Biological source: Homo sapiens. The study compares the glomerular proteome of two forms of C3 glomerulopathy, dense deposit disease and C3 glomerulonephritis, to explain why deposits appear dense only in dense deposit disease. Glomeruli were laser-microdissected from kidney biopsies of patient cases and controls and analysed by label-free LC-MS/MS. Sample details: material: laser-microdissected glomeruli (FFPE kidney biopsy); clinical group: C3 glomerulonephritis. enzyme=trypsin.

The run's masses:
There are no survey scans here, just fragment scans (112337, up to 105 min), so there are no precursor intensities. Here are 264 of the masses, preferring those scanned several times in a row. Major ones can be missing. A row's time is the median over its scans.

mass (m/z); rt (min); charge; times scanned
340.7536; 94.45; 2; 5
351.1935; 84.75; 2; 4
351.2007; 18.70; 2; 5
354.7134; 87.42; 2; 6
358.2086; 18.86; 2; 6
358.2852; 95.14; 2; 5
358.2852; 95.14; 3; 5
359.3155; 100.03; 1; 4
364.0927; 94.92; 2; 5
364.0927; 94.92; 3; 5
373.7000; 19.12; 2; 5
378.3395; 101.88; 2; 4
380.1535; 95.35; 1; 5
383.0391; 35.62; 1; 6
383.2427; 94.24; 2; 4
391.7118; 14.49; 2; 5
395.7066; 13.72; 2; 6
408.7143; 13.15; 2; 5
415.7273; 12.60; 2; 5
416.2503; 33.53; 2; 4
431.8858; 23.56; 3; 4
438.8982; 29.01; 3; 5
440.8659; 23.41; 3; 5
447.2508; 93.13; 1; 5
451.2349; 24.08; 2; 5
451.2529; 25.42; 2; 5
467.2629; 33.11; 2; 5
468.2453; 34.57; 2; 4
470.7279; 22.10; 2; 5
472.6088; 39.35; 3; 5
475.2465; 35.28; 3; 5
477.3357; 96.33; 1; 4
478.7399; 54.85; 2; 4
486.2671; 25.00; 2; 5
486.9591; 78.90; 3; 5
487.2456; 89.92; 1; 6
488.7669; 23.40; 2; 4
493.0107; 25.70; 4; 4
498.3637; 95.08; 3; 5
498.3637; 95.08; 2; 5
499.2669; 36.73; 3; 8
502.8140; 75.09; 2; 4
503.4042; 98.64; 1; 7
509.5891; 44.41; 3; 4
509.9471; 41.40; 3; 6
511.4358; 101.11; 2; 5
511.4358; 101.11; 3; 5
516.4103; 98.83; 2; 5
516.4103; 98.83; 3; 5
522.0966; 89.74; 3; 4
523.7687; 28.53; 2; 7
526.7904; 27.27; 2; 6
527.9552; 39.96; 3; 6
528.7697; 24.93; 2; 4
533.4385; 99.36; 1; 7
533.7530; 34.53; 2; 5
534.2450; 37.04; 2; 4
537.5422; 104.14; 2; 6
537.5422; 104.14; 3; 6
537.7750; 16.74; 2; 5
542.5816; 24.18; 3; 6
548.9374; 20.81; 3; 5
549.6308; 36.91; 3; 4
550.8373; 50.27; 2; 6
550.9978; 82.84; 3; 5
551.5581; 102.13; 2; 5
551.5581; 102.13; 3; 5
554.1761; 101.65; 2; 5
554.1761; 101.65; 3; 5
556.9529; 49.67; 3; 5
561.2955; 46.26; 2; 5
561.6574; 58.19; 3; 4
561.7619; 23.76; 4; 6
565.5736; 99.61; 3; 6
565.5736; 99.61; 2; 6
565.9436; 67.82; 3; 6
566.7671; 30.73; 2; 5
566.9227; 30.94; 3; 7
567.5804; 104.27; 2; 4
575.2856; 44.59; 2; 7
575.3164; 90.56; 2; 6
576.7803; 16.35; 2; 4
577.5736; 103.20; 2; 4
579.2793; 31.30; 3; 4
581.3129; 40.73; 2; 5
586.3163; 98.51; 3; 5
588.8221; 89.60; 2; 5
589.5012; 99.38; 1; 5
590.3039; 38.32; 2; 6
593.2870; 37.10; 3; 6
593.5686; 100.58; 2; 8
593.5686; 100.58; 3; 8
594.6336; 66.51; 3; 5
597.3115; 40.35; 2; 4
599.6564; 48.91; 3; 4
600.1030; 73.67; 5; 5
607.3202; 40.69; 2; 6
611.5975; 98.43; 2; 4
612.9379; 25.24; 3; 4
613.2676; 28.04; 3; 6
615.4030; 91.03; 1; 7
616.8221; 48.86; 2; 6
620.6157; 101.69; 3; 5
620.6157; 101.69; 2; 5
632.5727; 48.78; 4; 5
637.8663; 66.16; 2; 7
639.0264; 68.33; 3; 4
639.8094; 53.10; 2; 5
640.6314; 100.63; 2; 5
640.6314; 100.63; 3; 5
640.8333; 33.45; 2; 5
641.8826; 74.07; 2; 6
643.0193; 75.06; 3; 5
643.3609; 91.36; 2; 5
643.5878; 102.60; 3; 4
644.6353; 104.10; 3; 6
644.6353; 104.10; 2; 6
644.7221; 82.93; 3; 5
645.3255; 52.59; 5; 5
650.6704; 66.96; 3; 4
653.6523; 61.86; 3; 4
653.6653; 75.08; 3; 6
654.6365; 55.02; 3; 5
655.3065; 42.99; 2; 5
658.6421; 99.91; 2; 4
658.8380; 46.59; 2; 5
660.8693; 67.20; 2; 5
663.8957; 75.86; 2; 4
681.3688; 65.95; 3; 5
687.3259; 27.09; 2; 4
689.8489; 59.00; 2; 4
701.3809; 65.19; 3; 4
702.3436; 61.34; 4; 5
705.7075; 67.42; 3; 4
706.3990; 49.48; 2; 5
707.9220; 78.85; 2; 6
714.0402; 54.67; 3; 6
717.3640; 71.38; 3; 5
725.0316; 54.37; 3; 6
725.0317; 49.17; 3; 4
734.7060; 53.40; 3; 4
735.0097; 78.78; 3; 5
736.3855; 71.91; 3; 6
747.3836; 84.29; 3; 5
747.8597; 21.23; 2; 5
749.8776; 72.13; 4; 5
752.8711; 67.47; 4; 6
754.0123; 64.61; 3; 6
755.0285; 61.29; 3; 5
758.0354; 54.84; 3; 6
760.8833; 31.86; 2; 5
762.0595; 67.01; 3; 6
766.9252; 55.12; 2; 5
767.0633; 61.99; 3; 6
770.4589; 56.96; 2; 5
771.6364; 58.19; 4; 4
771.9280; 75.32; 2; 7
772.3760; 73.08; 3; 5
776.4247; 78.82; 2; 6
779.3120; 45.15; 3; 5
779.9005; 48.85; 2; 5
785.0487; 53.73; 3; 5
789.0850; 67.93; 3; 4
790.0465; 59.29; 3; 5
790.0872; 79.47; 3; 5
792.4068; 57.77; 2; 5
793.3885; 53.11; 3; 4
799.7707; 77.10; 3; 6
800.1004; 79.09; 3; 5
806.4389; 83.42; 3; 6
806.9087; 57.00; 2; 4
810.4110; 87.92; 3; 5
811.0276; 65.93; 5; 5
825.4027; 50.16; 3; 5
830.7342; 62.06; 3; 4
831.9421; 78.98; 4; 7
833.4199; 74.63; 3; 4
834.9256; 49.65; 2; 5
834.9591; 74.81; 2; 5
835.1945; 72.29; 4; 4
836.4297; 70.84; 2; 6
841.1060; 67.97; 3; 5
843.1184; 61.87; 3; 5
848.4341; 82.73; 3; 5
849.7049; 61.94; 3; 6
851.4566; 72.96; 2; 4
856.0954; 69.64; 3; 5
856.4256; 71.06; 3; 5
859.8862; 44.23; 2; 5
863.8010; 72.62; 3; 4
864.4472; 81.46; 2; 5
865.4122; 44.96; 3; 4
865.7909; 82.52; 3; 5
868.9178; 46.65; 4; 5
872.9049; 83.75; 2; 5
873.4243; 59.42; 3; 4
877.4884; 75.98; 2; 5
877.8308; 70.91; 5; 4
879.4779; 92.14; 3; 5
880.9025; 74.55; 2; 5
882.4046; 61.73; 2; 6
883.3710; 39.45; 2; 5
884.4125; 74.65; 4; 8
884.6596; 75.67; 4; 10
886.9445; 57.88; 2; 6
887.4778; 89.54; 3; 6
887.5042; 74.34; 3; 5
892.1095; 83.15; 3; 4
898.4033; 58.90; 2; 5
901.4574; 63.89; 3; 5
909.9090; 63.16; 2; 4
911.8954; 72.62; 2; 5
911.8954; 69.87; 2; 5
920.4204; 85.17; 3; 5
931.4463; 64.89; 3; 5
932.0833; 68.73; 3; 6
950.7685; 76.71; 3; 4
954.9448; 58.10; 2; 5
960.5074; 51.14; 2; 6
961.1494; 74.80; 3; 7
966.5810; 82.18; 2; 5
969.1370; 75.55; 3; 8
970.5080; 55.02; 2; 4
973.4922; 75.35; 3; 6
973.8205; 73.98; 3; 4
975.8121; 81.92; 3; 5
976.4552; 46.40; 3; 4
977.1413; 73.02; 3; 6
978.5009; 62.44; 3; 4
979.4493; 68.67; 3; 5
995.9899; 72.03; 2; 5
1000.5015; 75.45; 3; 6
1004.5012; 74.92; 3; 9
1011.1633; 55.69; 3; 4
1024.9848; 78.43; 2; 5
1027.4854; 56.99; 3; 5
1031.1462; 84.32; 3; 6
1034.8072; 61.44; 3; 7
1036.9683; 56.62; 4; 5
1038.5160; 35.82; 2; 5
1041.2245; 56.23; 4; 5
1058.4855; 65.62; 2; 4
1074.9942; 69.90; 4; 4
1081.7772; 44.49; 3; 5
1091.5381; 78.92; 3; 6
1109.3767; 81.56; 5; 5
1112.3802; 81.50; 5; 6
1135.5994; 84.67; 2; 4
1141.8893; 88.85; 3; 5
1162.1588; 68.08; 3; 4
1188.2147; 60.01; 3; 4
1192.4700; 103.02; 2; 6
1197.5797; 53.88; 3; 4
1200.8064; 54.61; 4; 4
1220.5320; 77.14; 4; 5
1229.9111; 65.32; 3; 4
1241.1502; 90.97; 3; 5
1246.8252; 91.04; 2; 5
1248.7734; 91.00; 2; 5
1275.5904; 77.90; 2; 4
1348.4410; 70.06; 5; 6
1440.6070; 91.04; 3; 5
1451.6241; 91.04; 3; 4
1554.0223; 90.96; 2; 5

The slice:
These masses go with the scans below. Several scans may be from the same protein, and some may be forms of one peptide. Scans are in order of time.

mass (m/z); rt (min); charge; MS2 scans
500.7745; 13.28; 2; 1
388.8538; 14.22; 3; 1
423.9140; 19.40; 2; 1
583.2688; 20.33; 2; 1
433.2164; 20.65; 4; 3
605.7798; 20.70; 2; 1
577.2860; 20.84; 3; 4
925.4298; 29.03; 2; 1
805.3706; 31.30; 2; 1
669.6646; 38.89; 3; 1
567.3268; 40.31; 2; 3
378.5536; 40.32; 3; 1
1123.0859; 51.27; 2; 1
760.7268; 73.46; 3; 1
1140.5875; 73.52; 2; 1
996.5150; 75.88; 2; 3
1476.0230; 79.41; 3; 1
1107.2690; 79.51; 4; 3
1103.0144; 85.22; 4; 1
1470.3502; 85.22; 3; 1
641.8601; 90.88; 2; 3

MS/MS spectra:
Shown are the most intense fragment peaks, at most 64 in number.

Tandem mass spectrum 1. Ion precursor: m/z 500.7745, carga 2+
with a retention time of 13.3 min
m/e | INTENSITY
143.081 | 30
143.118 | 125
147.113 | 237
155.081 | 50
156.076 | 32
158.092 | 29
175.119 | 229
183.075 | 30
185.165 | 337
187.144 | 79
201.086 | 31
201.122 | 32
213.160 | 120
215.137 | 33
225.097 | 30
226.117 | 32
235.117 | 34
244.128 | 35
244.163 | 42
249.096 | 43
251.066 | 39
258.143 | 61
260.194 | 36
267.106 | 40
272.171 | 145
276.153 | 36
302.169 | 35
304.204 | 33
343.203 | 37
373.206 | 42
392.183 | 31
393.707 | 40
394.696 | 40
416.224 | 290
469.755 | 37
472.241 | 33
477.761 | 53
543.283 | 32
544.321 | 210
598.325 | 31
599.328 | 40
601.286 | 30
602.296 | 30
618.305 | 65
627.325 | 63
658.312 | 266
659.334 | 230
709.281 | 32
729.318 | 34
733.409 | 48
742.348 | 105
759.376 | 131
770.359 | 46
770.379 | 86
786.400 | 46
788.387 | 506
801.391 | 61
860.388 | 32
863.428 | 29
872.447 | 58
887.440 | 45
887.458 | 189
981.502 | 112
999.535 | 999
Suggested sequence: LVEDKPGSR
Chance of being right: 99%
From: Serine/arginine-rich splicing factor 4 (SRSF4, Q08170)
Fragment annotation: 158.09 -> y1-NH3 | 175.12 -> y1 | 185.17 -> a2 | 213.16 -> b2 | 394.70 -> y7++ | 416.22 -> y4 | 472.24 -> internal VEDK | 544.32 -> y5 | 659.33 -> y6 | 770.38 -> y7-H2O | 788.39 -> y7 | 887.46 -> y8

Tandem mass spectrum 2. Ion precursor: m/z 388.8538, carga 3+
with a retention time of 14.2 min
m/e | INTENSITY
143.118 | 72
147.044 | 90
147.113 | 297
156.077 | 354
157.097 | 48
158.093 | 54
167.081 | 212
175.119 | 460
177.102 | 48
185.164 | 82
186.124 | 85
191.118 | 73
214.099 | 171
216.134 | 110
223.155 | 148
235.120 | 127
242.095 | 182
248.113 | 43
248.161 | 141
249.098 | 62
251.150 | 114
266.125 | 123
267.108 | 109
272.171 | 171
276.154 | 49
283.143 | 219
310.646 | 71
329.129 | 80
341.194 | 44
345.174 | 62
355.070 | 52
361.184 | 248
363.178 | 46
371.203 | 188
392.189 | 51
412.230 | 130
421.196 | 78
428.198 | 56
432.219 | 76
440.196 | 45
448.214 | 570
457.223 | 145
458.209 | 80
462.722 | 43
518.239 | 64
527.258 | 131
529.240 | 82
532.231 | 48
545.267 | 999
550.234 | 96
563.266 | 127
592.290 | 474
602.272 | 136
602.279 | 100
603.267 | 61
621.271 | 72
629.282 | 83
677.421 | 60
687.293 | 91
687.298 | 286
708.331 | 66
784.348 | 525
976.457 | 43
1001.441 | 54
Suggested sequence: QMS(-18.01)KYPSGER
Chance of being right: 80%
From: Complement factor H (CFH, P08603) (or a close relative), if the peptide is right
Fragment annotation: 158.09 -> y1-NH3 | 175.12 -> y1 | 242.10 -> b2-H2O | 310.65 -> b5++ | 329.13 -> b3 | 361.18 -> y3 | 440.20 -> b4-NH3 | 448.21 -> y4 | 457.22 -> b4 | 527.26 -> y5-H2O | 545.27 -> y5 | 602.28 -> b5-H2O | 708.33 -> y6

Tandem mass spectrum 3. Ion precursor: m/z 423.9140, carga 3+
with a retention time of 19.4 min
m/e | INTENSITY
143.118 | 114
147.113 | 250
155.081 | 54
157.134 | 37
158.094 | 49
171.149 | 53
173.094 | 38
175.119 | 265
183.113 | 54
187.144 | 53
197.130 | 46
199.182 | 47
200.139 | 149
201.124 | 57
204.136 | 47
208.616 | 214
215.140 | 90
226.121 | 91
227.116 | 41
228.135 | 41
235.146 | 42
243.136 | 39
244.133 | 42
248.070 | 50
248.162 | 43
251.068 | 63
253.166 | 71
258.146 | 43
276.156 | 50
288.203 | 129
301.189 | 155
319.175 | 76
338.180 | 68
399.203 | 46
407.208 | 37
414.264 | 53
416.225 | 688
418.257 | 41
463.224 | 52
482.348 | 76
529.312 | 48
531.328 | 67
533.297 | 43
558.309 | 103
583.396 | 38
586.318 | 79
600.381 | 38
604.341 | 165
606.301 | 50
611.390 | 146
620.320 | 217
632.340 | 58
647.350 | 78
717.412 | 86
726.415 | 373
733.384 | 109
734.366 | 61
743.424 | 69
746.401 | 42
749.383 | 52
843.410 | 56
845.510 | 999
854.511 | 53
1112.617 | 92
Compared with scan 1, the neutral mass is about 269.19 Da heavier. Shared peaks include scan 1's y1 and y4. Shifted by that mass: that scan's b2 to 482.35 (b4 here).
Suggested sequence: IRLVEDKPGSR
Chance of being right: 99%
From: Serine/arginine-rich splicing factor 4 (SRSF4, Q08170)
Fragment annotation: 158.09 -> y1-NH3 | 175.12 -> y1 | 208.62 -> y4++ | 253.17 -> b2-NH3 | 319.18 -> y3 | 399.20 -> y4-NH3 | 416.23 -> y4 | 482.35 -> b4 | 583.40 -> a5 | 611.39 -> b5 | 726.42 -> b6 | 854.51 -> b7

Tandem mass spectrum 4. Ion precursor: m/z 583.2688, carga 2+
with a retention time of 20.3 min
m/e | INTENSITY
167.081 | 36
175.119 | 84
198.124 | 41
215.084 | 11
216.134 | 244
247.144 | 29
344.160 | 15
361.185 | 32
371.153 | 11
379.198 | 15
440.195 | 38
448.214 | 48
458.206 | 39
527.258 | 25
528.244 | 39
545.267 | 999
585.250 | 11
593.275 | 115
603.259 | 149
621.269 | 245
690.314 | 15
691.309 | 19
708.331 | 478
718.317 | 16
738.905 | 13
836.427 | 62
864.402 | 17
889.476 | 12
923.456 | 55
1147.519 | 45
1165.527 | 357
Suggested sequence: (-17.03)-QMSKYPSGER
Chance of being right: 99%
From: Complement factor H (CFH, P08603) (or a close relative)
Fragment annotation: 175.12 -> y1 | 198.12 -> internal SK-H2O | 215.08 -> a2 | 216.13 -> internal SK | 344.16 -> y3-NH3 | 361.19 -> y3 | 371.15 -> internal PSGE | 379.20 -> internal SKY | 440.20 -> b4-H2O | 448.21 -> y4 | 458.21 -> b4 | 527.26 -> y5-H2O | 528.24 -> y5-NH3 | 545.27 -> y5 | 593.28 -> a5 | 603.26 -> b5-H2O | 621.27 -> b5 | 690.31 -> y6-H2O | 691.31 -> y6-NH3 | 708.33 -> y6 | 718.32 -> b6 | 836.43 -> y7 | 923.46 -> y8 | 1165.53 -> precursor

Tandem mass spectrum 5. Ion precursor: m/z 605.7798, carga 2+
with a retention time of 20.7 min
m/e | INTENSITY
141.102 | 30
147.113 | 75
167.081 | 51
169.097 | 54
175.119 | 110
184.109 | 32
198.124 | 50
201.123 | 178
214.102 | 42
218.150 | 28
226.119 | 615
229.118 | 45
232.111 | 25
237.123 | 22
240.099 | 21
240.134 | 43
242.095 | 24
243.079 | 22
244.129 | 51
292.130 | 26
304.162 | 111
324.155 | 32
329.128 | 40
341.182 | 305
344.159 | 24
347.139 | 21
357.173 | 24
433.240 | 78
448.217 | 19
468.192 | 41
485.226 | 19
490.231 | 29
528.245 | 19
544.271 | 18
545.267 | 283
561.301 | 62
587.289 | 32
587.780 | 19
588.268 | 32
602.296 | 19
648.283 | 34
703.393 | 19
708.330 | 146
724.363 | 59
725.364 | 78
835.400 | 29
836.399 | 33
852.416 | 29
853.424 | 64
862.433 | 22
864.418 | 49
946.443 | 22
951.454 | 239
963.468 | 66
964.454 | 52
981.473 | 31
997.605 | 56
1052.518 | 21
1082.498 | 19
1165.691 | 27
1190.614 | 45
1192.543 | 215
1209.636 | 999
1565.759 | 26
Against scan 4, the neutral mass is about 45.02 Da heavier. Shared peaks include scan 4's y1, y4, y5 and y6.
Suggested sequence: QMSK(+27.99)YPSGER
Chance of being right: 90%
From: Complement factor H (CFH, P08603) (or a close relative)
Fragment annotation: 175.12 -> y1 | 232.11 -> a2 | 242.10 -> b2-H2O | 243.08 -> b2-NH3 | 304.16 -> y2 | 329.13 -> b3-H2O | 344.16 -> y3-NH3 | 347.14 -> b3 | 448.22 -> y4 | 528.25 -> y5-NH3 | 545.27 -> y5 | 648.28 -> b5-H2O | 708.33 -> y6 | 864.42 -> y7 | 951.45 -> y8 | 1082.50 -> y9

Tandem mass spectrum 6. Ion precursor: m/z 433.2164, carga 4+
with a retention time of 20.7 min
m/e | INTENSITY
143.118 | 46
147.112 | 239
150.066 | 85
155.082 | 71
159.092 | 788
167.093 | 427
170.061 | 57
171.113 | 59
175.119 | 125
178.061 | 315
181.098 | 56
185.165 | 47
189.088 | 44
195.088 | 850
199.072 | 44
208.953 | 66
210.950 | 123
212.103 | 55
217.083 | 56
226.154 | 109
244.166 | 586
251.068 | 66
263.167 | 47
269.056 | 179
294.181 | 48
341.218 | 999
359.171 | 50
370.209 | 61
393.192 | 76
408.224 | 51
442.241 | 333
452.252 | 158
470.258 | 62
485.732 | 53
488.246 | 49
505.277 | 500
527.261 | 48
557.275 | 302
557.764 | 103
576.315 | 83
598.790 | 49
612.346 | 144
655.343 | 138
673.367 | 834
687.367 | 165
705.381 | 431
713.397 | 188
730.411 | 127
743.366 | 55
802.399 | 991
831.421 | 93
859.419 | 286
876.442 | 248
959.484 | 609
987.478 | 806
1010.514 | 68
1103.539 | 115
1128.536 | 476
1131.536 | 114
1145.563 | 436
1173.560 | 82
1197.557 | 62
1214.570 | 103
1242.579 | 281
Suggested sequence: RITC(+57.02)RN(+0.98)GQWSEPPK
Chance of being right: 65%
Runners-up: RITC(+57.02)R(+0.98)NGQWSEPPK (30%)
The fragments leave the site open.
From: Complement factor H (CFH, P08603) (or a close relative)
Fragment annotation (top candidate): 147.11 -> y1 | 159.09 -> imm W | 171.11 -> y3++ | 226.15 -> y2-H2O | 244.17 -> y2 | 341.22 -> y3 | 393.19 -> b6-NH3++ | 452.25 -> y4-H2O | 470.26 -> y4 | 485.73 -> b8-NH3++ | 687.37 -> b5 | 743.37 -> y6 | 802.40 -> b6 | 831.42 -> a7 | 859.42 -> b7 | 959.48 -> a8 | 987.48 -> b8 | 1145.56 -> a9 | 1173.56 -> b9 | 1242.58 -> b10-H2O

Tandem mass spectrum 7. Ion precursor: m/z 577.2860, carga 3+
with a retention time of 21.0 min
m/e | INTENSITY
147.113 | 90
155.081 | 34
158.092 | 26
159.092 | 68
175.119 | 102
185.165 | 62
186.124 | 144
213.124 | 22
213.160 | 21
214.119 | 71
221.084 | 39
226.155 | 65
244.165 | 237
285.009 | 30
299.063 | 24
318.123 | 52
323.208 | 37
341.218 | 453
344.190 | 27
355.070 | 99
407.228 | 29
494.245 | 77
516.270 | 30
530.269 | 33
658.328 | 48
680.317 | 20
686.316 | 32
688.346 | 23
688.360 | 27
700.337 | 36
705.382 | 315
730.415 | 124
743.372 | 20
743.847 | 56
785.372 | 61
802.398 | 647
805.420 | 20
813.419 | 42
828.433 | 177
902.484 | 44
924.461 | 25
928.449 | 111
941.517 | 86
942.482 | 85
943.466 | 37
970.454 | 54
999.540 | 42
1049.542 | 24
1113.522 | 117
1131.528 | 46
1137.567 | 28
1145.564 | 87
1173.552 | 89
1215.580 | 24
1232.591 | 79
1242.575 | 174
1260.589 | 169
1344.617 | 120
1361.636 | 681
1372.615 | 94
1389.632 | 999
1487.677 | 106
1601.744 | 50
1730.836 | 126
Suggested sequence: RITC(+57.02)RN(+0.98)GQWSEPPK
Chance of being right: 99%
From: Complement factor H (CFH, P08603) (or a close relative)
Fragment annotation: 147.11 -> y1 | 159.09 -> imm W | 186.12 -> b3++ | 226.16 -> y2-H2O | 244.17 -> y2 | 323.21 -> y3-H2O | 341.22 -> y3 | 344.19 -> b5++ | 494.25 -> b8++ | 686.32 -> b11-H2O++ | 743.37 -> y6 | 743.85 -> b12++ | 785.37 -> b6-NH3 | 802.40 -> b6 | 928.45 -> y8 | 970.45 -> b8-NH3 | 1145.56 -> a9 | 1173.55 -> b9 | 1232.59 -> a10 | 1242.58 -> b10-H2O | 1260.59 -> b10 | 1361.64 -> a11 | 1372.62 -> b11-NH3 | 1389.63 -> b11

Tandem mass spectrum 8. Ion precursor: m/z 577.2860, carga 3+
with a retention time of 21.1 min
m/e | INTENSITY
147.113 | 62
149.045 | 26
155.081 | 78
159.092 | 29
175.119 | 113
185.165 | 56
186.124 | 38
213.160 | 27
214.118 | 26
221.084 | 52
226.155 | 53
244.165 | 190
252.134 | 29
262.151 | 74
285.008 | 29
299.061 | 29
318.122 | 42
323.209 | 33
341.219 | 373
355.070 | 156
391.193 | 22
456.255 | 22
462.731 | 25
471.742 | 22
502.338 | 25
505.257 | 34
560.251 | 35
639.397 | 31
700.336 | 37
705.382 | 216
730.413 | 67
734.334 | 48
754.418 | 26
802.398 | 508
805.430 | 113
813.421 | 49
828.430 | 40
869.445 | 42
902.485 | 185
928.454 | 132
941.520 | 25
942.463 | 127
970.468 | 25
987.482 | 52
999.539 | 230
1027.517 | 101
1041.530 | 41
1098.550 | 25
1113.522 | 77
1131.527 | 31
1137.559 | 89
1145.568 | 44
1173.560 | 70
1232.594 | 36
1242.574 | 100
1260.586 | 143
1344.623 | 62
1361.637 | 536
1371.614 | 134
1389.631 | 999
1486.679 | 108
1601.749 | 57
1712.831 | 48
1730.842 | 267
Same precursor as scan 7 and at about the same time. Recurring here: that scan's b6, b9, b10, b11, y1, y2, y3 and y8.
Suggested sequence: RITC(+57.02)RN(+0.98)GQWSEPPK
Chance of being right: 95%
From: Complement factor H (CFH, P08603) (or a close relative)
Fragment annotation: 147.11 -> y1 | 159.09 -> imm W | 186.12 -> b3++ | 226.16 -> y2-H2O | 244.17 -> y2 | 323.21 -> y3-H2O | 341.22 -> y3 | 802.40 -> b6 | 928.45 -> y8 | 987.48 -> b8 | 1145.57 -> a9 | 1173.56 -> b9 | 1232.59 -> a10 | 1242.57 -> b10-H2O | 1260.59 -> b10 | 1361.64 -> a11 | 1371.61 -> b11-H2O | 1389.63 -> b11 | 1486.68 -> b12

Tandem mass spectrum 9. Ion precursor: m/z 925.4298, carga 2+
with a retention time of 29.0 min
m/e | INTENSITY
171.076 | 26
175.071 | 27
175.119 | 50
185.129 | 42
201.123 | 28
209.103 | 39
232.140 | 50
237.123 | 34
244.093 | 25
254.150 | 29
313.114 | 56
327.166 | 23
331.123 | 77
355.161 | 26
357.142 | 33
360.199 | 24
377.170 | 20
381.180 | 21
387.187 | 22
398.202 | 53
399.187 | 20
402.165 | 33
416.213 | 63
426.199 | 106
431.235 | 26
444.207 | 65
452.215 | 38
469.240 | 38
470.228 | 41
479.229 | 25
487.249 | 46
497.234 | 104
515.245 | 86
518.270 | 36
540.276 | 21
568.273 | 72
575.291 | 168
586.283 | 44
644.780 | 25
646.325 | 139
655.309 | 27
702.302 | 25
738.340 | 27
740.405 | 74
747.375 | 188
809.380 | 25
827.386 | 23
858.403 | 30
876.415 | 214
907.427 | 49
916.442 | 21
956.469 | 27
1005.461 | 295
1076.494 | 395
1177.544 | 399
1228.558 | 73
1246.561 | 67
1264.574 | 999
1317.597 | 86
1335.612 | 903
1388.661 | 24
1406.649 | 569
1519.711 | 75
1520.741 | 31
Suggested sequence: AGN(+0.98)SLAASTAEETAGSAQGR
Chance of being right: 95%
From: Laminin subunit beta-2 (LAMB2, P55268)
Fragment annotation: 175.12 -> y1 | 185.13 -> internal LA | 201.12 -> internal SL | 232.14 -> y2 | 244.09 -> b3 | 313.11 -> b4-H2O | 331.12 -> b4 | 360.20 -> y3 | 387.19 -> internal N(+0.98)SLA | 416.21 -> a5 | 426.20 -> b5-H2O | 431.24 -> y4 | 444.21 -> b5 | 487.25 -> a6 | 497.23 -> b6-H2O | 515.25 -> b6 | 518.27 -> y5 | 568.27 -> b7-H2O | 575.29 -> y6 | 586.28 -> b7 | 646.33 -> y7 | 655.31 -> b8-H2O | 747.38 -> y8 | 827.39 -> b10-H2O | 858.40 -> y9-H2O | 876.42 -> y9 | 1005.46 -> y10 | 1076.49 -> y11 | 1177.54 -> y12 | 1246.56 -> y13-H2O | 1264.57 -> y13 | 1317.60 -> y14-H2O | 1335.61 -> y14 | 1406.65 -> y15

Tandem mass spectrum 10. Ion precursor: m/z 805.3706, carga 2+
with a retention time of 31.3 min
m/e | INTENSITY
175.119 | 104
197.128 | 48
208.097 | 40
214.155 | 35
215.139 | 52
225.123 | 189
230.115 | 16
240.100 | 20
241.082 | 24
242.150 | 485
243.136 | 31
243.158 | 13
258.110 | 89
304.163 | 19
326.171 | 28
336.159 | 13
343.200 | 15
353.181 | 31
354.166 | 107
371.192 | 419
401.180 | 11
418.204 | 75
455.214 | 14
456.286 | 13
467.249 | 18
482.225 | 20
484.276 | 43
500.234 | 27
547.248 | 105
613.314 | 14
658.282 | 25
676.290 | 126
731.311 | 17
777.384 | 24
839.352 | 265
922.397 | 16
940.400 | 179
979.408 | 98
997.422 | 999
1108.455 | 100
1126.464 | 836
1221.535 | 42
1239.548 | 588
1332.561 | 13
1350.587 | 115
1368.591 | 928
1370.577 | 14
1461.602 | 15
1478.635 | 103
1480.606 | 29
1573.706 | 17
Suggested sequence: LQELEGTYEENER
Chance of being right: 99%
From: Laminin subunit beta-2 (LAMB2, P55268)
Fragment annotation: 175.12 -> y1 | 214.16 -> a2 | 215.14 -> internal EL-CO | 225.12 -> b2-NH3 | 230.12 -> internal QE-CO | 240.10 -> internal QE-H2O | 242.15 -> b2 | 243.14 -> internal EL | 258.11 -> internal QE | 304.16 -> y2 | 343.20 -> a3 | 353.18 -> b3-H2O | 354.17 -> b3-NH3 | 371.19 -> b3 | 401.18 -> y3-NH3 | 418.20 -> y3 | 467.25 -> b4-NH3 | 484.28 -> b4 | 500.23 -> internal QELE | 547.25 -> y4 | 613.31 -> b5 | 658.28 -> y5-H2O | 676.29 -> y5 | 839.35 -> y6 | 922.40 -> y7-H2O | 940.40 -> y7 | 979.41 -> y8-H2O | 997.42 -> y8 | 1108.46 -> y9-H2O | 1126.46 -> y9 | 1221.54 -> y10-H2O | 1239.55 -> y10 | 1350.59 -> y11-H2O | 1368.59 -> y11 | 1478.64 -> y12-H2O

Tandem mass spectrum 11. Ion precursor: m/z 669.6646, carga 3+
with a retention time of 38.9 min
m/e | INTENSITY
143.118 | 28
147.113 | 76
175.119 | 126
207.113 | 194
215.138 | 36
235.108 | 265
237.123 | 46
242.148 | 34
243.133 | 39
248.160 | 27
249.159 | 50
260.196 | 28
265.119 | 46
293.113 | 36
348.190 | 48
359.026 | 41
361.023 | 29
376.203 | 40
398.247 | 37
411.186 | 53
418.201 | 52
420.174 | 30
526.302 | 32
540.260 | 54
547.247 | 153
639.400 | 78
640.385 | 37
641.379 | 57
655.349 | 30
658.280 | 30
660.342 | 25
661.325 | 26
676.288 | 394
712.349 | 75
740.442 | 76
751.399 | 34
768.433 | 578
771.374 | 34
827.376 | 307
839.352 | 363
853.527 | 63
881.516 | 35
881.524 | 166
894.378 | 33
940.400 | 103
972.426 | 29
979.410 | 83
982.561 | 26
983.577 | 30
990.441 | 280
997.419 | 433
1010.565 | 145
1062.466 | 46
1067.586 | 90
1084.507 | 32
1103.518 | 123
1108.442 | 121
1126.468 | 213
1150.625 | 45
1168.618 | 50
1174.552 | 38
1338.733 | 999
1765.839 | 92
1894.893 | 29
Compared with scan 10, the neutral mass is about 397.25 Da heavier. Shared peaks include scan 10's y1, y3, y4, y5, y6, y7, y8 and y9. Moved by the same mass: scan 10's b3 to 768.43 (b6 here), b4 to 881.52 (b7 here), b5 to 1010.57 (b8 here), y11 to 1765.84 (y14 here).
Suggested sequence: LQRLQELEGTYEENER
Chance of being right: 99%
From: Laminin subunit beta-2 (LAMB2, P55268)
Fragment annotation: 175.12 -> y1 | 215.14 -> internal EL-CO | 242.15 -> b2 | 243.13 -> internal EL | 265.12 -> y4-H2O++ | 293.11 -> internal YE | 376.20 -> b6-NH3++ | 398.25 -> b3 | 418.20 -> y3 | 420.17 -> y6++ | 547.25 -> y4 | 639.40 -> b5 | 658.28 -> y5-H2O | 676.29 -> y5 | 740.44 -> a6 | 751.40 -> b6-NH3 | 768.43 -> b6 | 839.35 -> y6 | 853.53 -> a7 | 881.52 -> b7 | 940.40 -> y7 | 979.41 -> y8-H2O | 982.56 -> a8 | 997.42 -> y8 | 1010.57 -> b8 | 1067.59 -> b9 | 1108.44 -> y9-H2O | 1126.47 -> y9 | 1150.63 -> b10-H2O | 1168.62 -> b10 | 1765.84 -> y14
Further peaks fit a co-eluting peptide: YALYDATYETK, charge 2, m/z 669.32; its peaks: 147.11 -> y1 | 235.11 -> b2 | 248.16 -> y2 | 348.19 -> b3 | 712.35 -> y6 | 827.38 -> y7 | 990.44 -> y8 | 1103.52 -> y9

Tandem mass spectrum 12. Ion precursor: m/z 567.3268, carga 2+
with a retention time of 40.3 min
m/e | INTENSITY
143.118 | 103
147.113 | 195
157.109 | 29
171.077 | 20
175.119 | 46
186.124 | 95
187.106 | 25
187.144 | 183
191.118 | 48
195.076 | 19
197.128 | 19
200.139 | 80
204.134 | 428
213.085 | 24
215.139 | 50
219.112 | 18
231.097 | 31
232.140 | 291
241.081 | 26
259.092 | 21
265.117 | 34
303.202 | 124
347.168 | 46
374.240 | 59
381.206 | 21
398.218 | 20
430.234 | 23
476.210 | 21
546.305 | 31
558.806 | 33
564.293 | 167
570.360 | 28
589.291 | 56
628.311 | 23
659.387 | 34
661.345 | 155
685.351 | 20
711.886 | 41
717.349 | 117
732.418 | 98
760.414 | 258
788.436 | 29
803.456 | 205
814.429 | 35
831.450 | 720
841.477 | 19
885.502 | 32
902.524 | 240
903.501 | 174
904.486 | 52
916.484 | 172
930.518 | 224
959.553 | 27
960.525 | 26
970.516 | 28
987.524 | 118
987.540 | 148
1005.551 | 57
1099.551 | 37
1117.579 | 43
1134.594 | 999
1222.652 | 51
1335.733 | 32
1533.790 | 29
Suggested sequence: RPYFPVAVGK
Chance of being right: 99%
From: Complement factor H (CFH, P08603) (or a close relative)
Fragment annotation: 147.11 -> y1 | 186.12 -> y2-H2O | 187.11 -> y2-NH3 | 204.13 -> y2 | 303.20 -> y3 | 374.24 -> y4 | 564.29 -> b4 | 570.36 -> y6 | 661.35 -> b5 | 732.42 -> a6 | 760.41 -> b6 | 803.46 -> a7 | 814.43 -> b7-NH3 | 831.45 -> b7 | 902.52 -> a8 | 930.52 -> b8 | 960.53 -> y9-NH3 | 970.52 -> b9-NH3 | 987.54 -> b9

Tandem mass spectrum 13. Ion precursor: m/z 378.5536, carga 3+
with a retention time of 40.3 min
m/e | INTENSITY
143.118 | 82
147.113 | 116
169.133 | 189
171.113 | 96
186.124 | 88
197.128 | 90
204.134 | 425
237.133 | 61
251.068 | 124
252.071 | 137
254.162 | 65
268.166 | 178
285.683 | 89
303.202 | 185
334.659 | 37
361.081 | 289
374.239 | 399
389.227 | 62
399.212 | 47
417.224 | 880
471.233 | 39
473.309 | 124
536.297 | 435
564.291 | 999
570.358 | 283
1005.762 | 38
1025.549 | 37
The same neutral mass as scan 12, in a different charge state and at about the same time. Shared peaks include scan 12's b4, y1, y2, y3, y4 and y6.
Suggested sequence: RPYFPVAVGK
Chance of being right: 99%
From: Complement factor H (CFH, P08603) (or a close relative)
Fragment annotation: 143.12 -> internal VA-CO | 147.11 -> y1 | 169.13 -> internal PV-CO | 171.11 -> internal VA | 186.12 -> y2-H2O | 197.13 -> internal PV | 204.13 -> y2 | 237.13 -> b2-NH3 | 254.16 -> b2 | 268.17 -> internal PVA | 285.68 -> y6++ | 303.20 -> y3 | 374.24 -> y4 | 389.23 -> a3 | 399.21 -> b3-H2O | 417.22 -> b3 | 473.31 -> y5 | 536.30 -> a4 | 564.29 -> b4 | 570.36 -> y6

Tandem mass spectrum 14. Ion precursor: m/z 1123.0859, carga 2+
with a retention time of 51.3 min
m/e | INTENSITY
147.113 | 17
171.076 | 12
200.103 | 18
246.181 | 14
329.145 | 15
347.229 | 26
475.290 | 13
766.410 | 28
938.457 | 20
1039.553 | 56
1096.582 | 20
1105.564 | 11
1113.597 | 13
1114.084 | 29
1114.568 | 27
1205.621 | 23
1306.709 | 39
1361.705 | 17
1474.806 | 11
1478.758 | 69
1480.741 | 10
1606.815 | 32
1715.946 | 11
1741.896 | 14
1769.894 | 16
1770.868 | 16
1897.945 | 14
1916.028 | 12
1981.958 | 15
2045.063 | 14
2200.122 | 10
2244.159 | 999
Suggested sequence: AQEAEQLLRGPLGDQYQTVK via the M+1 peak
Chance of being right: 99%
From: Laminin subunit beta-2 (LAMB2, P55268)
Fragment annotation: 147.11 -> y1 | 200.10 -> b2 | 246.18 -> y2 | 329.15 -> b3 | 347.23 -> y3 | 475.29 -> y4 | 766.41 -> y6 | 938.46 -> y8 | 1039.55 -> b9 | 1096.58 -> b10 | 1114.08 -> precursor-NH3++ | 1205.62 -> y11 | 1306.71 -> b12 | 1361.71 -> y12 | 1474.81 -> y13 | 1478.76 -> b14 | 1606.82 -> b15 | 1715.95 -> y15 | 1741.90 -> a16 | 1769.89 -> b16 | 1897.95 -> b17 | 1916.03 -> y17 | 1981.96 -> b18-NH3 | 2045.06 -> y18 | 2244.16 -> precursor

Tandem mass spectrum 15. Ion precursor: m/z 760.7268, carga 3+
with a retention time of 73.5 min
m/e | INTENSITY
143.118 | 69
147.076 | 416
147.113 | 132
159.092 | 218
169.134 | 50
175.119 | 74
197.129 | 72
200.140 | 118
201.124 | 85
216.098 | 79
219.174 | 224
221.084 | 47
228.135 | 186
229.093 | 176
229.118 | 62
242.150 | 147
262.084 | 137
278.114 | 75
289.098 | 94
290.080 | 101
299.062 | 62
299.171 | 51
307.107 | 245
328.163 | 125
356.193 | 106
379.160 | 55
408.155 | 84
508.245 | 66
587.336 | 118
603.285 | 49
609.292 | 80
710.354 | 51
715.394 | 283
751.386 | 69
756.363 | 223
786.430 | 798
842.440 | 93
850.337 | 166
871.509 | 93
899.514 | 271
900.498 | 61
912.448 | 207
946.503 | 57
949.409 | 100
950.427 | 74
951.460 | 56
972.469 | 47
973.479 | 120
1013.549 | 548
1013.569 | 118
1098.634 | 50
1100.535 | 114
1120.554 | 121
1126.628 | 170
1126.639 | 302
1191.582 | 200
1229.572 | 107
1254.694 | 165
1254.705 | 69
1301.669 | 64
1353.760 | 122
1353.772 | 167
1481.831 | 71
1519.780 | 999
Suggested sequence: MRSVLQAINLQVQIYNTC(+57.02)Q via the M+1 peak
Chance of being right: 99%
From: Laminin subunit beta-2 (LAMB2, P55268)
Fragment annotation: 147.08 -> y1 | 229.12 -> b4-NH3++ | 289.10 -> y2-H2O | 290.08 -> y2-NH3 | 299.17 -> internal AIN | 307.11 -> y2 | 356.19 -> internal NLQ | 379.16 -> internal YNT | 408.16 -> y3 | 587.34 -> b5 | 715.39 -> b6 | 786.43 -> b7 | 899.51 -> b8 | 1013.55 -> b9 | 1126.64 -> b10 | 1254.69 -> b11 | 1353.77 -> b12 | 1481.83 -> b13

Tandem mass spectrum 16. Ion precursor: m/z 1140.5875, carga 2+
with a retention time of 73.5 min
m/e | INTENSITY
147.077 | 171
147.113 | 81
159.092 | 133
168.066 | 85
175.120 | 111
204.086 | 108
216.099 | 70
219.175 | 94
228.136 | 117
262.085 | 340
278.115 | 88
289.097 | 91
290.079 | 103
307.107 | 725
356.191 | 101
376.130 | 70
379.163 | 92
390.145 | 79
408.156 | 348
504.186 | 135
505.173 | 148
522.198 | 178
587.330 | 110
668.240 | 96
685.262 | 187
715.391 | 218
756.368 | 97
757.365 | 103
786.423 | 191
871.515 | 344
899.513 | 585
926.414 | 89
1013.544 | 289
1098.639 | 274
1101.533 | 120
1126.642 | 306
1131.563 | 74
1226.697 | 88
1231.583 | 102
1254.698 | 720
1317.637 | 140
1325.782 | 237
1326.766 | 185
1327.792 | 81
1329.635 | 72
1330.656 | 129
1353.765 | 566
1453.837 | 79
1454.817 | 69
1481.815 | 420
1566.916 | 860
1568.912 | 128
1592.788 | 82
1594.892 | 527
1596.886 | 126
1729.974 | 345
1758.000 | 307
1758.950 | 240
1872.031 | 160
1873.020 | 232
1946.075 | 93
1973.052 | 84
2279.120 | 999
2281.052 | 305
Suggested sequence: MRSVLQAINLQVQIYNTC(+57.02)Q via the M+1 peak
Chance of being right: 99%
From: Laminin subunit beta-2 (LAMB2, P55268)
Fragment annotation: 147.08 -> y1 | 216.10 -> internal NT | 228.14 -> internal IN | 262.09 -> internal TC(+57.02) | 278.12 -> internal YN | 289.10 -> y2-H2O | 290.08 -> y2-NH3 | 307.11 -> y2 | 356.19 -> internal NLQ | 376.13 -> internal NTC(+57.02) | 379.16 -> internal YNT | 390.15 -> y3-H2O | 408.16 -> y3 | 504.19 -> y4-H2O | 505.17 -> y4-NH3 | 522.20 -> y4 | 587.33 -> b5 | 668.24 -> y5-NH3 | 685.26 -> y5 | 715.39 -> b6 | 786.42 -> b7 | 871.52 -> a8 | 899.51 -> b8 | 926.41 -> y7 | 1013.54 -> b9 | 1098.64 -> a10 | 1126.64 -> b10 | 1131.56 -> precursor-NH3++ | 1226.70 -> a11 | 1254.70 -> b11 | 1353.77 -> b12 | 1453.84 -> a13 | 1481.82 -> b13 | 1566.92 -> a14 | 1594.89 -> b14 | 1729.97 -> a15 | 1758.00 -> b15 | 1872.03 -> b16 | 1873.02 -> b16 M+1 | 1973.05 -> b17

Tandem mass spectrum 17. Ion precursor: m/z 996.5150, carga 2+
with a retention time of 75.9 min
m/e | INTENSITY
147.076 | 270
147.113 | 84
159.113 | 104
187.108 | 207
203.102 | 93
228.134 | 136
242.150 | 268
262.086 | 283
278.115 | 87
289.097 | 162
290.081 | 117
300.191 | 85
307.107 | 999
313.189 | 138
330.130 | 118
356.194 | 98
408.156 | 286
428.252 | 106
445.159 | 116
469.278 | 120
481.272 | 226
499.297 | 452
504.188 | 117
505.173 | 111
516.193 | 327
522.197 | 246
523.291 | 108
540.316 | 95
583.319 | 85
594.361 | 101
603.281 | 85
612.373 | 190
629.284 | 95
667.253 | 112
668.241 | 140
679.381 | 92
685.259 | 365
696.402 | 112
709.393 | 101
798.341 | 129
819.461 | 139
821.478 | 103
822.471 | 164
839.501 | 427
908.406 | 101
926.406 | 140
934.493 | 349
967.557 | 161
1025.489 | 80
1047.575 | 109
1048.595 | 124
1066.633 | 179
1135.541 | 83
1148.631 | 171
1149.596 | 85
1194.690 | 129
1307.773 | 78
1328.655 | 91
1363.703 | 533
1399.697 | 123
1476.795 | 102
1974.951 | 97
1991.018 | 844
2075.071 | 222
Suggested sequence: SVLQAINLQVQIYNTC(+57.02)Q
Chance of being right: 99%
From: Laminin subunit beta-2 (LAMB2, P55268)
Fragment annotation: 147.08 -> y1 | 159.11 -> a2 | 187.11 -> b2 | 228.13 -> internal IN | 242.15 -> internal LQ | 262.09 -> internal TC(+57.02) | 278.12 -> internal YN | 289.10 -> y2-H2O | 290.08 -> y2-NH3 | 300.19 -> b3 | 307.11 -> y2 | 313.19 -> internal LQA | 356.19 -> internal NLQ | 408.16 -> y3 | 428.25 -> b4 | 469.28 -> internal INLQ | 481.27 -> b5-H2O | 499.30 -> b5 | 504.19 -> y4-H2O | 505.17 -> y4-NH3 | 522.20 -> y4 | 594.36 -> b6-H2O | 612.37 -> b6 | 667.25 -> y5-H2O | 668.24 -> y5-NH3 | 685.26 -> y5 | 709.39 -> b7-NH3 | 798.34 -> y6 | 821.48 -> b8-H2O | 822.47 -> b8-NH3 | 839.50 -> b8 | 908.41 -> y7-H2O | 926.41 -> y7 | 967.56 -> b9 | 1025.49 -> y8 | 1066.63 -> b10 | 1135.54 -> y9-H2O | 1194.69 -> b11 | 1307.77 -> b12

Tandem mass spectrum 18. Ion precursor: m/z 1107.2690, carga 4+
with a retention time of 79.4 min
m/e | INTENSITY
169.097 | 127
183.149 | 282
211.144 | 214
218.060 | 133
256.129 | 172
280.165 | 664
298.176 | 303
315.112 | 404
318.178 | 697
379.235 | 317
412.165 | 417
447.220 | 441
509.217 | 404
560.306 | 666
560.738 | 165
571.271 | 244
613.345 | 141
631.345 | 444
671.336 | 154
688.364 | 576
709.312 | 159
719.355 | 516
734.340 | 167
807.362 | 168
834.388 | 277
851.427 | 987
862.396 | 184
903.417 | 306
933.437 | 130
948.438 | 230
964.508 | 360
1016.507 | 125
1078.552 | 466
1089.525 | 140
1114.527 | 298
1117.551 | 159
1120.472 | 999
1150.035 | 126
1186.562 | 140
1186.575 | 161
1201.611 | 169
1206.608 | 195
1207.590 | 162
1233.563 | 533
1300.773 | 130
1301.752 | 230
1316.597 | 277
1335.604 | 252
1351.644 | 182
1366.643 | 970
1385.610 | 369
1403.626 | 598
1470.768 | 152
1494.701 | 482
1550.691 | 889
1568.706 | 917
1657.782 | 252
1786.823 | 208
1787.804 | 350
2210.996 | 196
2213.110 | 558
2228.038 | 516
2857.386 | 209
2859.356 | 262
Suggested sequence: C(+57.02)GPPPPIDNGDITSFPLSVYAPASSVEYQC(+57.02)QNLYQLEGNK
Chance of being right: 99%
From: Complement factor H (CFH, P08603) (or a close relative)
Fragment annotation: 169.10 -> internal AP | 183.15 -> internal PI-CO | 211.14 -> internal PI | 218.06 -> b2 | 256.13 -> internal PAS | 280.17 -> internal PLS-H2O | 298.18 -> internal PLS | 315.11 -> b3 | 318.18 -> y3 | 412.17 -> b4 | 447.22 -> y4 | 509.22 -> b5 | 560.31 -> y5 | 571.27 -> internal PASSVE | 631.35 -> internal PLSVYA | 671.34 -> y6-NH3 | 688.36 -> y6 | 719.36 -> b7 | 834.39 -> b8 | 851.43 -> y7 | 948.44 -> b9 | 964.51 -> y8 | 1078.55 -> y9 | 1114.53 -> y19++ | 1120.47 -> b11 | 1150.04 -> y20++ | 1206.61 -> y10 | 1233.56 -> b12 | 1316.60 -> b13-H2O | 1366.64 -> y11 | 1403.63 -> b14-H2O | 1494.70 -> y12 | 1550.69 -> b15-H2O | 1568.71 -> b15 | 1657.78 -> y13 | 1786.82 -> y14 | 2211.00 -> y19-NH3 | 2228.04 -> y19

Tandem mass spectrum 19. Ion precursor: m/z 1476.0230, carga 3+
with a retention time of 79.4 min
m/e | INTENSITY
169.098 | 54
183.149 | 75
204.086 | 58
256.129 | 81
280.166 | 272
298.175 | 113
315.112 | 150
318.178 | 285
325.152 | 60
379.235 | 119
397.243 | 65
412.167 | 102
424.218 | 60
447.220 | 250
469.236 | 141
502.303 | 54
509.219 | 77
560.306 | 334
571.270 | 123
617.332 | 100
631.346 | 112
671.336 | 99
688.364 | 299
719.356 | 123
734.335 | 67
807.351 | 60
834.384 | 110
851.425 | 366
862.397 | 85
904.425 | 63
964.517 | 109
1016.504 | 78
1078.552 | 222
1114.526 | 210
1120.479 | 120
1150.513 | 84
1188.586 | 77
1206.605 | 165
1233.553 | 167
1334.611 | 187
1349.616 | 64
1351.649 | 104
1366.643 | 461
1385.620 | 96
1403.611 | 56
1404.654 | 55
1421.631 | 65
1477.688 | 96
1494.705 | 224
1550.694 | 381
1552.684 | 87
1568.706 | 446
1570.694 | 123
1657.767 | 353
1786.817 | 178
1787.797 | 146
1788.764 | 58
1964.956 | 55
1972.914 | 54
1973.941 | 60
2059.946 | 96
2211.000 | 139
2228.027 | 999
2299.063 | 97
Same neutral mass as scan 18, in a different charge state and at about the same time. The peaks in common include scan 18's y9, y10, y11, y12, y13, y14, y19 and y19++.
Suggested sequence: C(+57.02)GPPPPIDNGDITSFPLSVYAPASSVEYQC(+57.02)QNLYQLEGNK
Chance of being right: 99%
From: Complement factor H (CFH, P08603) (or a close relative)
Fragment annotation: 169.10 -> internal AP | 256.13 -> internal PAS | 280.17 -> internal PLS-H2O | 298.18 -> internal PLS | 315.11 -> b3 | 318.18 -> y3 | 397.24 -> internal PLSV | 412.17 -> b4 | 447.22 -> y4 | 502.30 -> internal PPPPI | 509.22 -> b5 | 560.31 -> y5 | 571.27 -> internal PASSVE | 617.33 -> internal PPPPID | 631.35 -> internal PLSVYA | 671.34 -> y6-NH3 | 688.36 -> y6 | 719.36 -> b7 | 834.38 -> b8 | 851.43 -> y7 | 964.52 -> y8 | 1078.55 -> y9 | 1114.53 -> y19++ | 1120.48 -> b11 | 1188.59 -> y10-H2O | 1206.61 -> y10 | 1233.55 -> b12 | 1334.61 -> b13 | 1349.62 -> y11-NH3 | 1366.64 -> y11 | 1403.61 -> b14-H2O | 1421.63 -> b14 | 1477.69 -> y12-NH3 | 1494.71 -> y12 | 1550.69 -> b15-H2O | 1568.71 -> b15 | 1657.77 -> y13 | 1786.82 -> y14 | 1964.96 -> b19 | 1972.91 -> y16 | 2059.95 -> y17 | 2211.00 -> y19-NH3 | 2228.03 -> y19 | 2299.06 -> y20

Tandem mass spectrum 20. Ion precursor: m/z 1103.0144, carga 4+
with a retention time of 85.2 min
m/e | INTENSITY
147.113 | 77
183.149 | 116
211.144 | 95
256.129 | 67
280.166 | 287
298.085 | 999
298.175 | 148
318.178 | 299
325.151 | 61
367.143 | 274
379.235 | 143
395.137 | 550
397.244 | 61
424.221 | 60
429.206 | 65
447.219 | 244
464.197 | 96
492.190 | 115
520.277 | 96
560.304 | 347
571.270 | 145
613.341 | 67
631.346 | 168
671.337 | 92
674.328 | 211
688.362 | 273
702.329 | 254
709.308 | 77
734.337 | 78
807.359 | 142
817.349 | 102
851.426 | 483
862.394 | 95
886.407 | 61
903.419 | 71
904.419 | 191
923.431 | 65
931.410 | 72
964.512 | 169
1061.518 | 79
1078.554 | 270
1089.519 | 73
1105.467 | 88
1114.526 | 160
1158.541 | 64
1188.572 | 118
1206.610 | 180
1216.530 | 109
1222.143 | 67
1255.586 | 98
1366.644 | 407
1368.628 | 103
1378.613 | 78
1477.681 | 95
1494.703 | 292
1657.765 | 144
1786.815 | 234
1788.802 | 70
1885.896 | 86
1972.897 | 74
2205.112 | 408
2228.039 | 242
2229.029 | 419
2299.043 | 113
Against scan 18, the neutral mass is about 17.02 Da lighter. Recurring here: scan 18's y9, y10, y11, y12, y13, y14, y19 and y19++. Shifted by that mass: scan 18's b3 to 298.09, b4 to 395.14, b5 to 492.19, b7 to 702.33, b12 to 1216.53.
Suggested sequence: C(+39.99)GPPPPIDNGDITSFPLSVYAPASSVEYQC(+57.02)QNLYQLEGNK
Chance of being right: 70%
From: Complement factor H (CFH, P08603) (or a close relative), if the peptide is right
Fragment annotation: 147.11 -> y1 | 183.15 -> internal PI-CO | 211.14 -> internal PI | 256.13 -> internal PAS | 280.17 -> internal PLS-H2O | 298.09 -> b3 | 298.18 -> internal PLS | 318.18 -> y3 | 367.14 -> a4 | 395.14 -> b4 | 397.24 -> internal PLSV | 429.21 -> y4-H2O | 447.22 -> y4 | 464.20 -> a5 | 492.19 -> b5 | 520.28 -> internal PPPID | 560.30 -> y5 | 571.27 -> internal PASSVE | 631.35 -> internal PLSVYA | 671.34 -> y6-NH3 | 688.36 -> y6 | 702.33 -> b7 | 817.35 -> b8 | 851.43 -> y7 | 964.51 -> y8 | 1061.52 -> y9-NH3 | 1078.55 -> y9 | 1114.53 -> y19++ | 1206.61 -> y10 | 1216.53 -> b12 | 1366.64 -> y11 | 1477.68 -> y12-NH3 | 1494.70 -> y12 | 1657.77 -> y13 | 1786.82 -> y14 | 1885.90 -> y15 | 1972.90 -> y16 | 2228.04 -> y19 | 2229.03 -> y19 M+1 | 2299.04 -> y20

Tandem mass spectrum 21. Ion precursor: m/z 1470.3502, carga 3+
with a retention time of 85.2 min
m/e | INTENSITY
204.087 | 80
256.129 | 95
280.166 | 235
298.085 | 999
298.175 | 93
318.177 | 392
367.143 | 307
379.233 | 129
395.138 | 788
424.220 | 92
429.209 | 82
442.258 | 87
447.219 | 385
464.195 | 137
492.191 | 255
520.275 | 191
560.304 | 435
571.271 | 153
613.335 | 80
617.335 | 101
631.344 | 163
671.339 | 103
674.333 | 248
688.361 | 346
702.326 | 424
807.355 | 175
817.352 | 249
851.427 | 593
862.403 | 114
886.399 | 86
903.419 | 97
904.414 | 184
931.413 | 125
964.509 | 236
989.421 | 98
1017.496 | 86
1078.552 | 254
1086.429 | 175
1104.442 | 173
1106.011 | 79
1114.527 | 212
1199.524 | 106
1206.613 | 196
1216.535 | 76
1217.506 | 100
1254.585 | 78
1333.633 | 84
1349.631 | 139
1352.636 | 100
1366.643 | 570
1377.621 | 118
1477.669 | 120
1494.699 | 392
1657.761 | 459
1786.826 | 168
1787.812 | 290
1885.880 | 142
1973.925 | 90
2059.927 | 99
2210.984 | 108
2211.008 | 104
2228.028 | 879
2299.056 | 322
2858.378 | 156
Relative to scan 18, the neutral mass is about 17.02 Da lighter. Shared peaks include that scan's y9, y10, y11, y12, y13, y14, y19 and y19++. Shifted by that mass: that scan's b3 to 298.09, b4 to 395.14, b5 to 492.19, b7 to 702.33, b8 to 817.35.
Suggested sequence: C(+39.99)GPPPPIDNGDITSFPLSVYAPASSVEYQC(+57.02)QNLYQLEGNK
Chance of being right: 70%
From: Complement factor H (CFH, P08603) (or a close relative), if the peptide is right
Fragment annotation: 256.13 -> internal PAS | 280.17 -> internal PLS-H2O | 298.09 -> b3 | 298.18 -> internal PLS | 318.18 -> y3 | 367.14 -> a4 | 395.14 -> b4 | 429.21 -> y4-H2O | 447.22 -> y4 | 464.20 -> a5 | 492.19 -> b5 | 520.28 -> internal PPPID | 560.30 -> y5 | 571.27 -> internal PASSVE | 631.34 -> internal PLSVYA | 671.34 -> y6-NH3 | 674.33 -> a7 | 688.36 -> y6 | 702.33 -> b7 | 817.35 -> b8 | 851.43 -> y7 | 964.51 -> y8 | 1078.55 -> y9 | 1086.43 -> b11-NH3 | 1106.01 -> y19-NH3++ | 1114.53 -> y19++ | 1206.61 -> y10 | 1216.54 -> b12 | 1366.64 -> y11 | 1477.67 -> y12-NH3 | 1494.70 -> y12 | 1657.76 -> y13 | 1786.83 -> y14 | 1885.88 -> y15 | 2059.93 -> y17 | 2211.01 -> y19-NH3 | 2228.03 -> y19 | 2299.06 -> y20 | 2858.38 -> y25

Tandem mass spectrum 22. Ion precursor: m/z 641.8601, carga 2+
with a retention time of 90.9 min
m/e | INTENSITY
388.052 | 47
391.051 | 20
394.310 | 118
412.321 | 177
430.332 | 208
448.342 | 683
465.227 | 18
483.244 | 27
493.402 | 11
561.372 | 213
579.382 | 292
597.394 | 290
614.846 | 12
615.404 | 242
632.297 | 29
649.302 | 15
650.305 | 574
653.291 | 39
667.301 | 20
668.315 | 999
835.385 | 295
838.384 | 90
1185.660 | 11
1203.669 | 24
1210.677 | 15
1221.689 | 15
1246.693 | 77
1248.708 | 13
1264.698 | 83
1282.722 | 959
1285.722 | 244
Suggested sequence: no reliable match

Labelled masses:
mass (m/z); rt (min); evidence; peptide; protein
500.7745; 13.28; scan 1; LVEDKPGSR; SRSF4
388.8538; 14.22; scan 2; QMS(-18.01)KYPSGER (uncertain); CFH (or a close relative), if the peptide is right
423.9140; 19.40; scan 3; IRLVEDKPGSR; SRSF4
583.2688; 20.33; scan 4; (-17.03)-QMSKYPSGER; CFH (or a close relative)
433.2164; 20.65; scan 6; RITC(+57.02)RN(+0.98)GQWSEPPK (site uncertain); CFH (or a close relative)
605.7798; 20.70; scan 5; QMSK(+27.99)YPSGER; CFH (or a close relative)
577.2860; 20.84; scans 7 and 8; RITC(+57.02)RN(+0.98)GQWSEPPK; CFH (or a close relative)
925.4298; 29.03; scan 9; AGN(+0.98)SLAASTAEETAGSAQGR; LAMB2
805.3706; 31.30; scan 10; LQELEGTYEENER; LAMB2
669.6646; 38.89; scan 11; LQRLQELEGTYEENER; LAMB2
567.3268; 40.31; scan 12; RPYFPVAVGK; CFH (or a close relative)
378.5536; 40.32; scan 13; RPYFPVAVGK; CFH (or a close relative)
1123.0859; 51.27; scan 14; AQEAEQLLRGPLGDQYQTVK via the M+1 peak; LAMB2
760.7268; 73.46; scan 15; MRSVLQAINLQVQIYNTC(+57.02)Q via the M+1 peak; LAMB2
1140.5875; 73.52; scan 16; MRSVLQAINLQVQIYNTC(+57.02)Q via the M+1 peak; LAMB2
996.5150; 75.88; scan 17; SVLQAINLQVQIYNTC(+57.02)Q; LAMB2
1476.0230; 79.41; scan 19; C(+57.02)GPPPPIDNGDITSFPLSVYAPASSVEYQC(+57.02)QNLYQLEGNK; CFH (or a close relative)
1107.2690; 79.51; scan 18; C(+57.02)GPPPPIDNGDITSFPLSVYAPASSVEYQC(+57.02)QNLYQLEGNK; CFH (or a close relative)
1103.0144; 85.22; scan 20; C(+39.99)GPPPPIDNGDITSFPLSVYAPASSVEYQC(+57.02)QNLYQLEGNK (uncertain); CFH (or a close relative), if the peptide is right
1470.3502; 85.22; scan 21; C(+39.99)GPPPPIDNGDITSFPLSVYAPASSVEYQC(+57.02)QNLYQLEGNK (uncertain); CFH (or a close relative), if the peptide is right
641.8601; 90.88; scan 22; not assigned; -

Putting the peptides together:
- Scans 1 and 3: 2 peptides of Serine/arginine-rich splicing factor 4 (SRSF4, Q08170). These scans cover residues 170-180 of its 494 residues.
- Scans 4, 5, 6, 7, 8, 12, 13, 18 and 19: 4 peptides of Complement factor H (CFH, P08603). These scans cover residues 342-351, 1063-1072 and 1109-1162 of its 1231 residues. Each could also come from a close relative. Scans 2, 20 and 21 may belong here too.
- Scans 9, 10, 11, 14, 15, 16 and 17: 6 peptides of Laminin subunit beta-2 (LAMB2, P55268). These scans cover residues 1675-1714, 1749-1764 and 1780-1798 of its 1798 residues.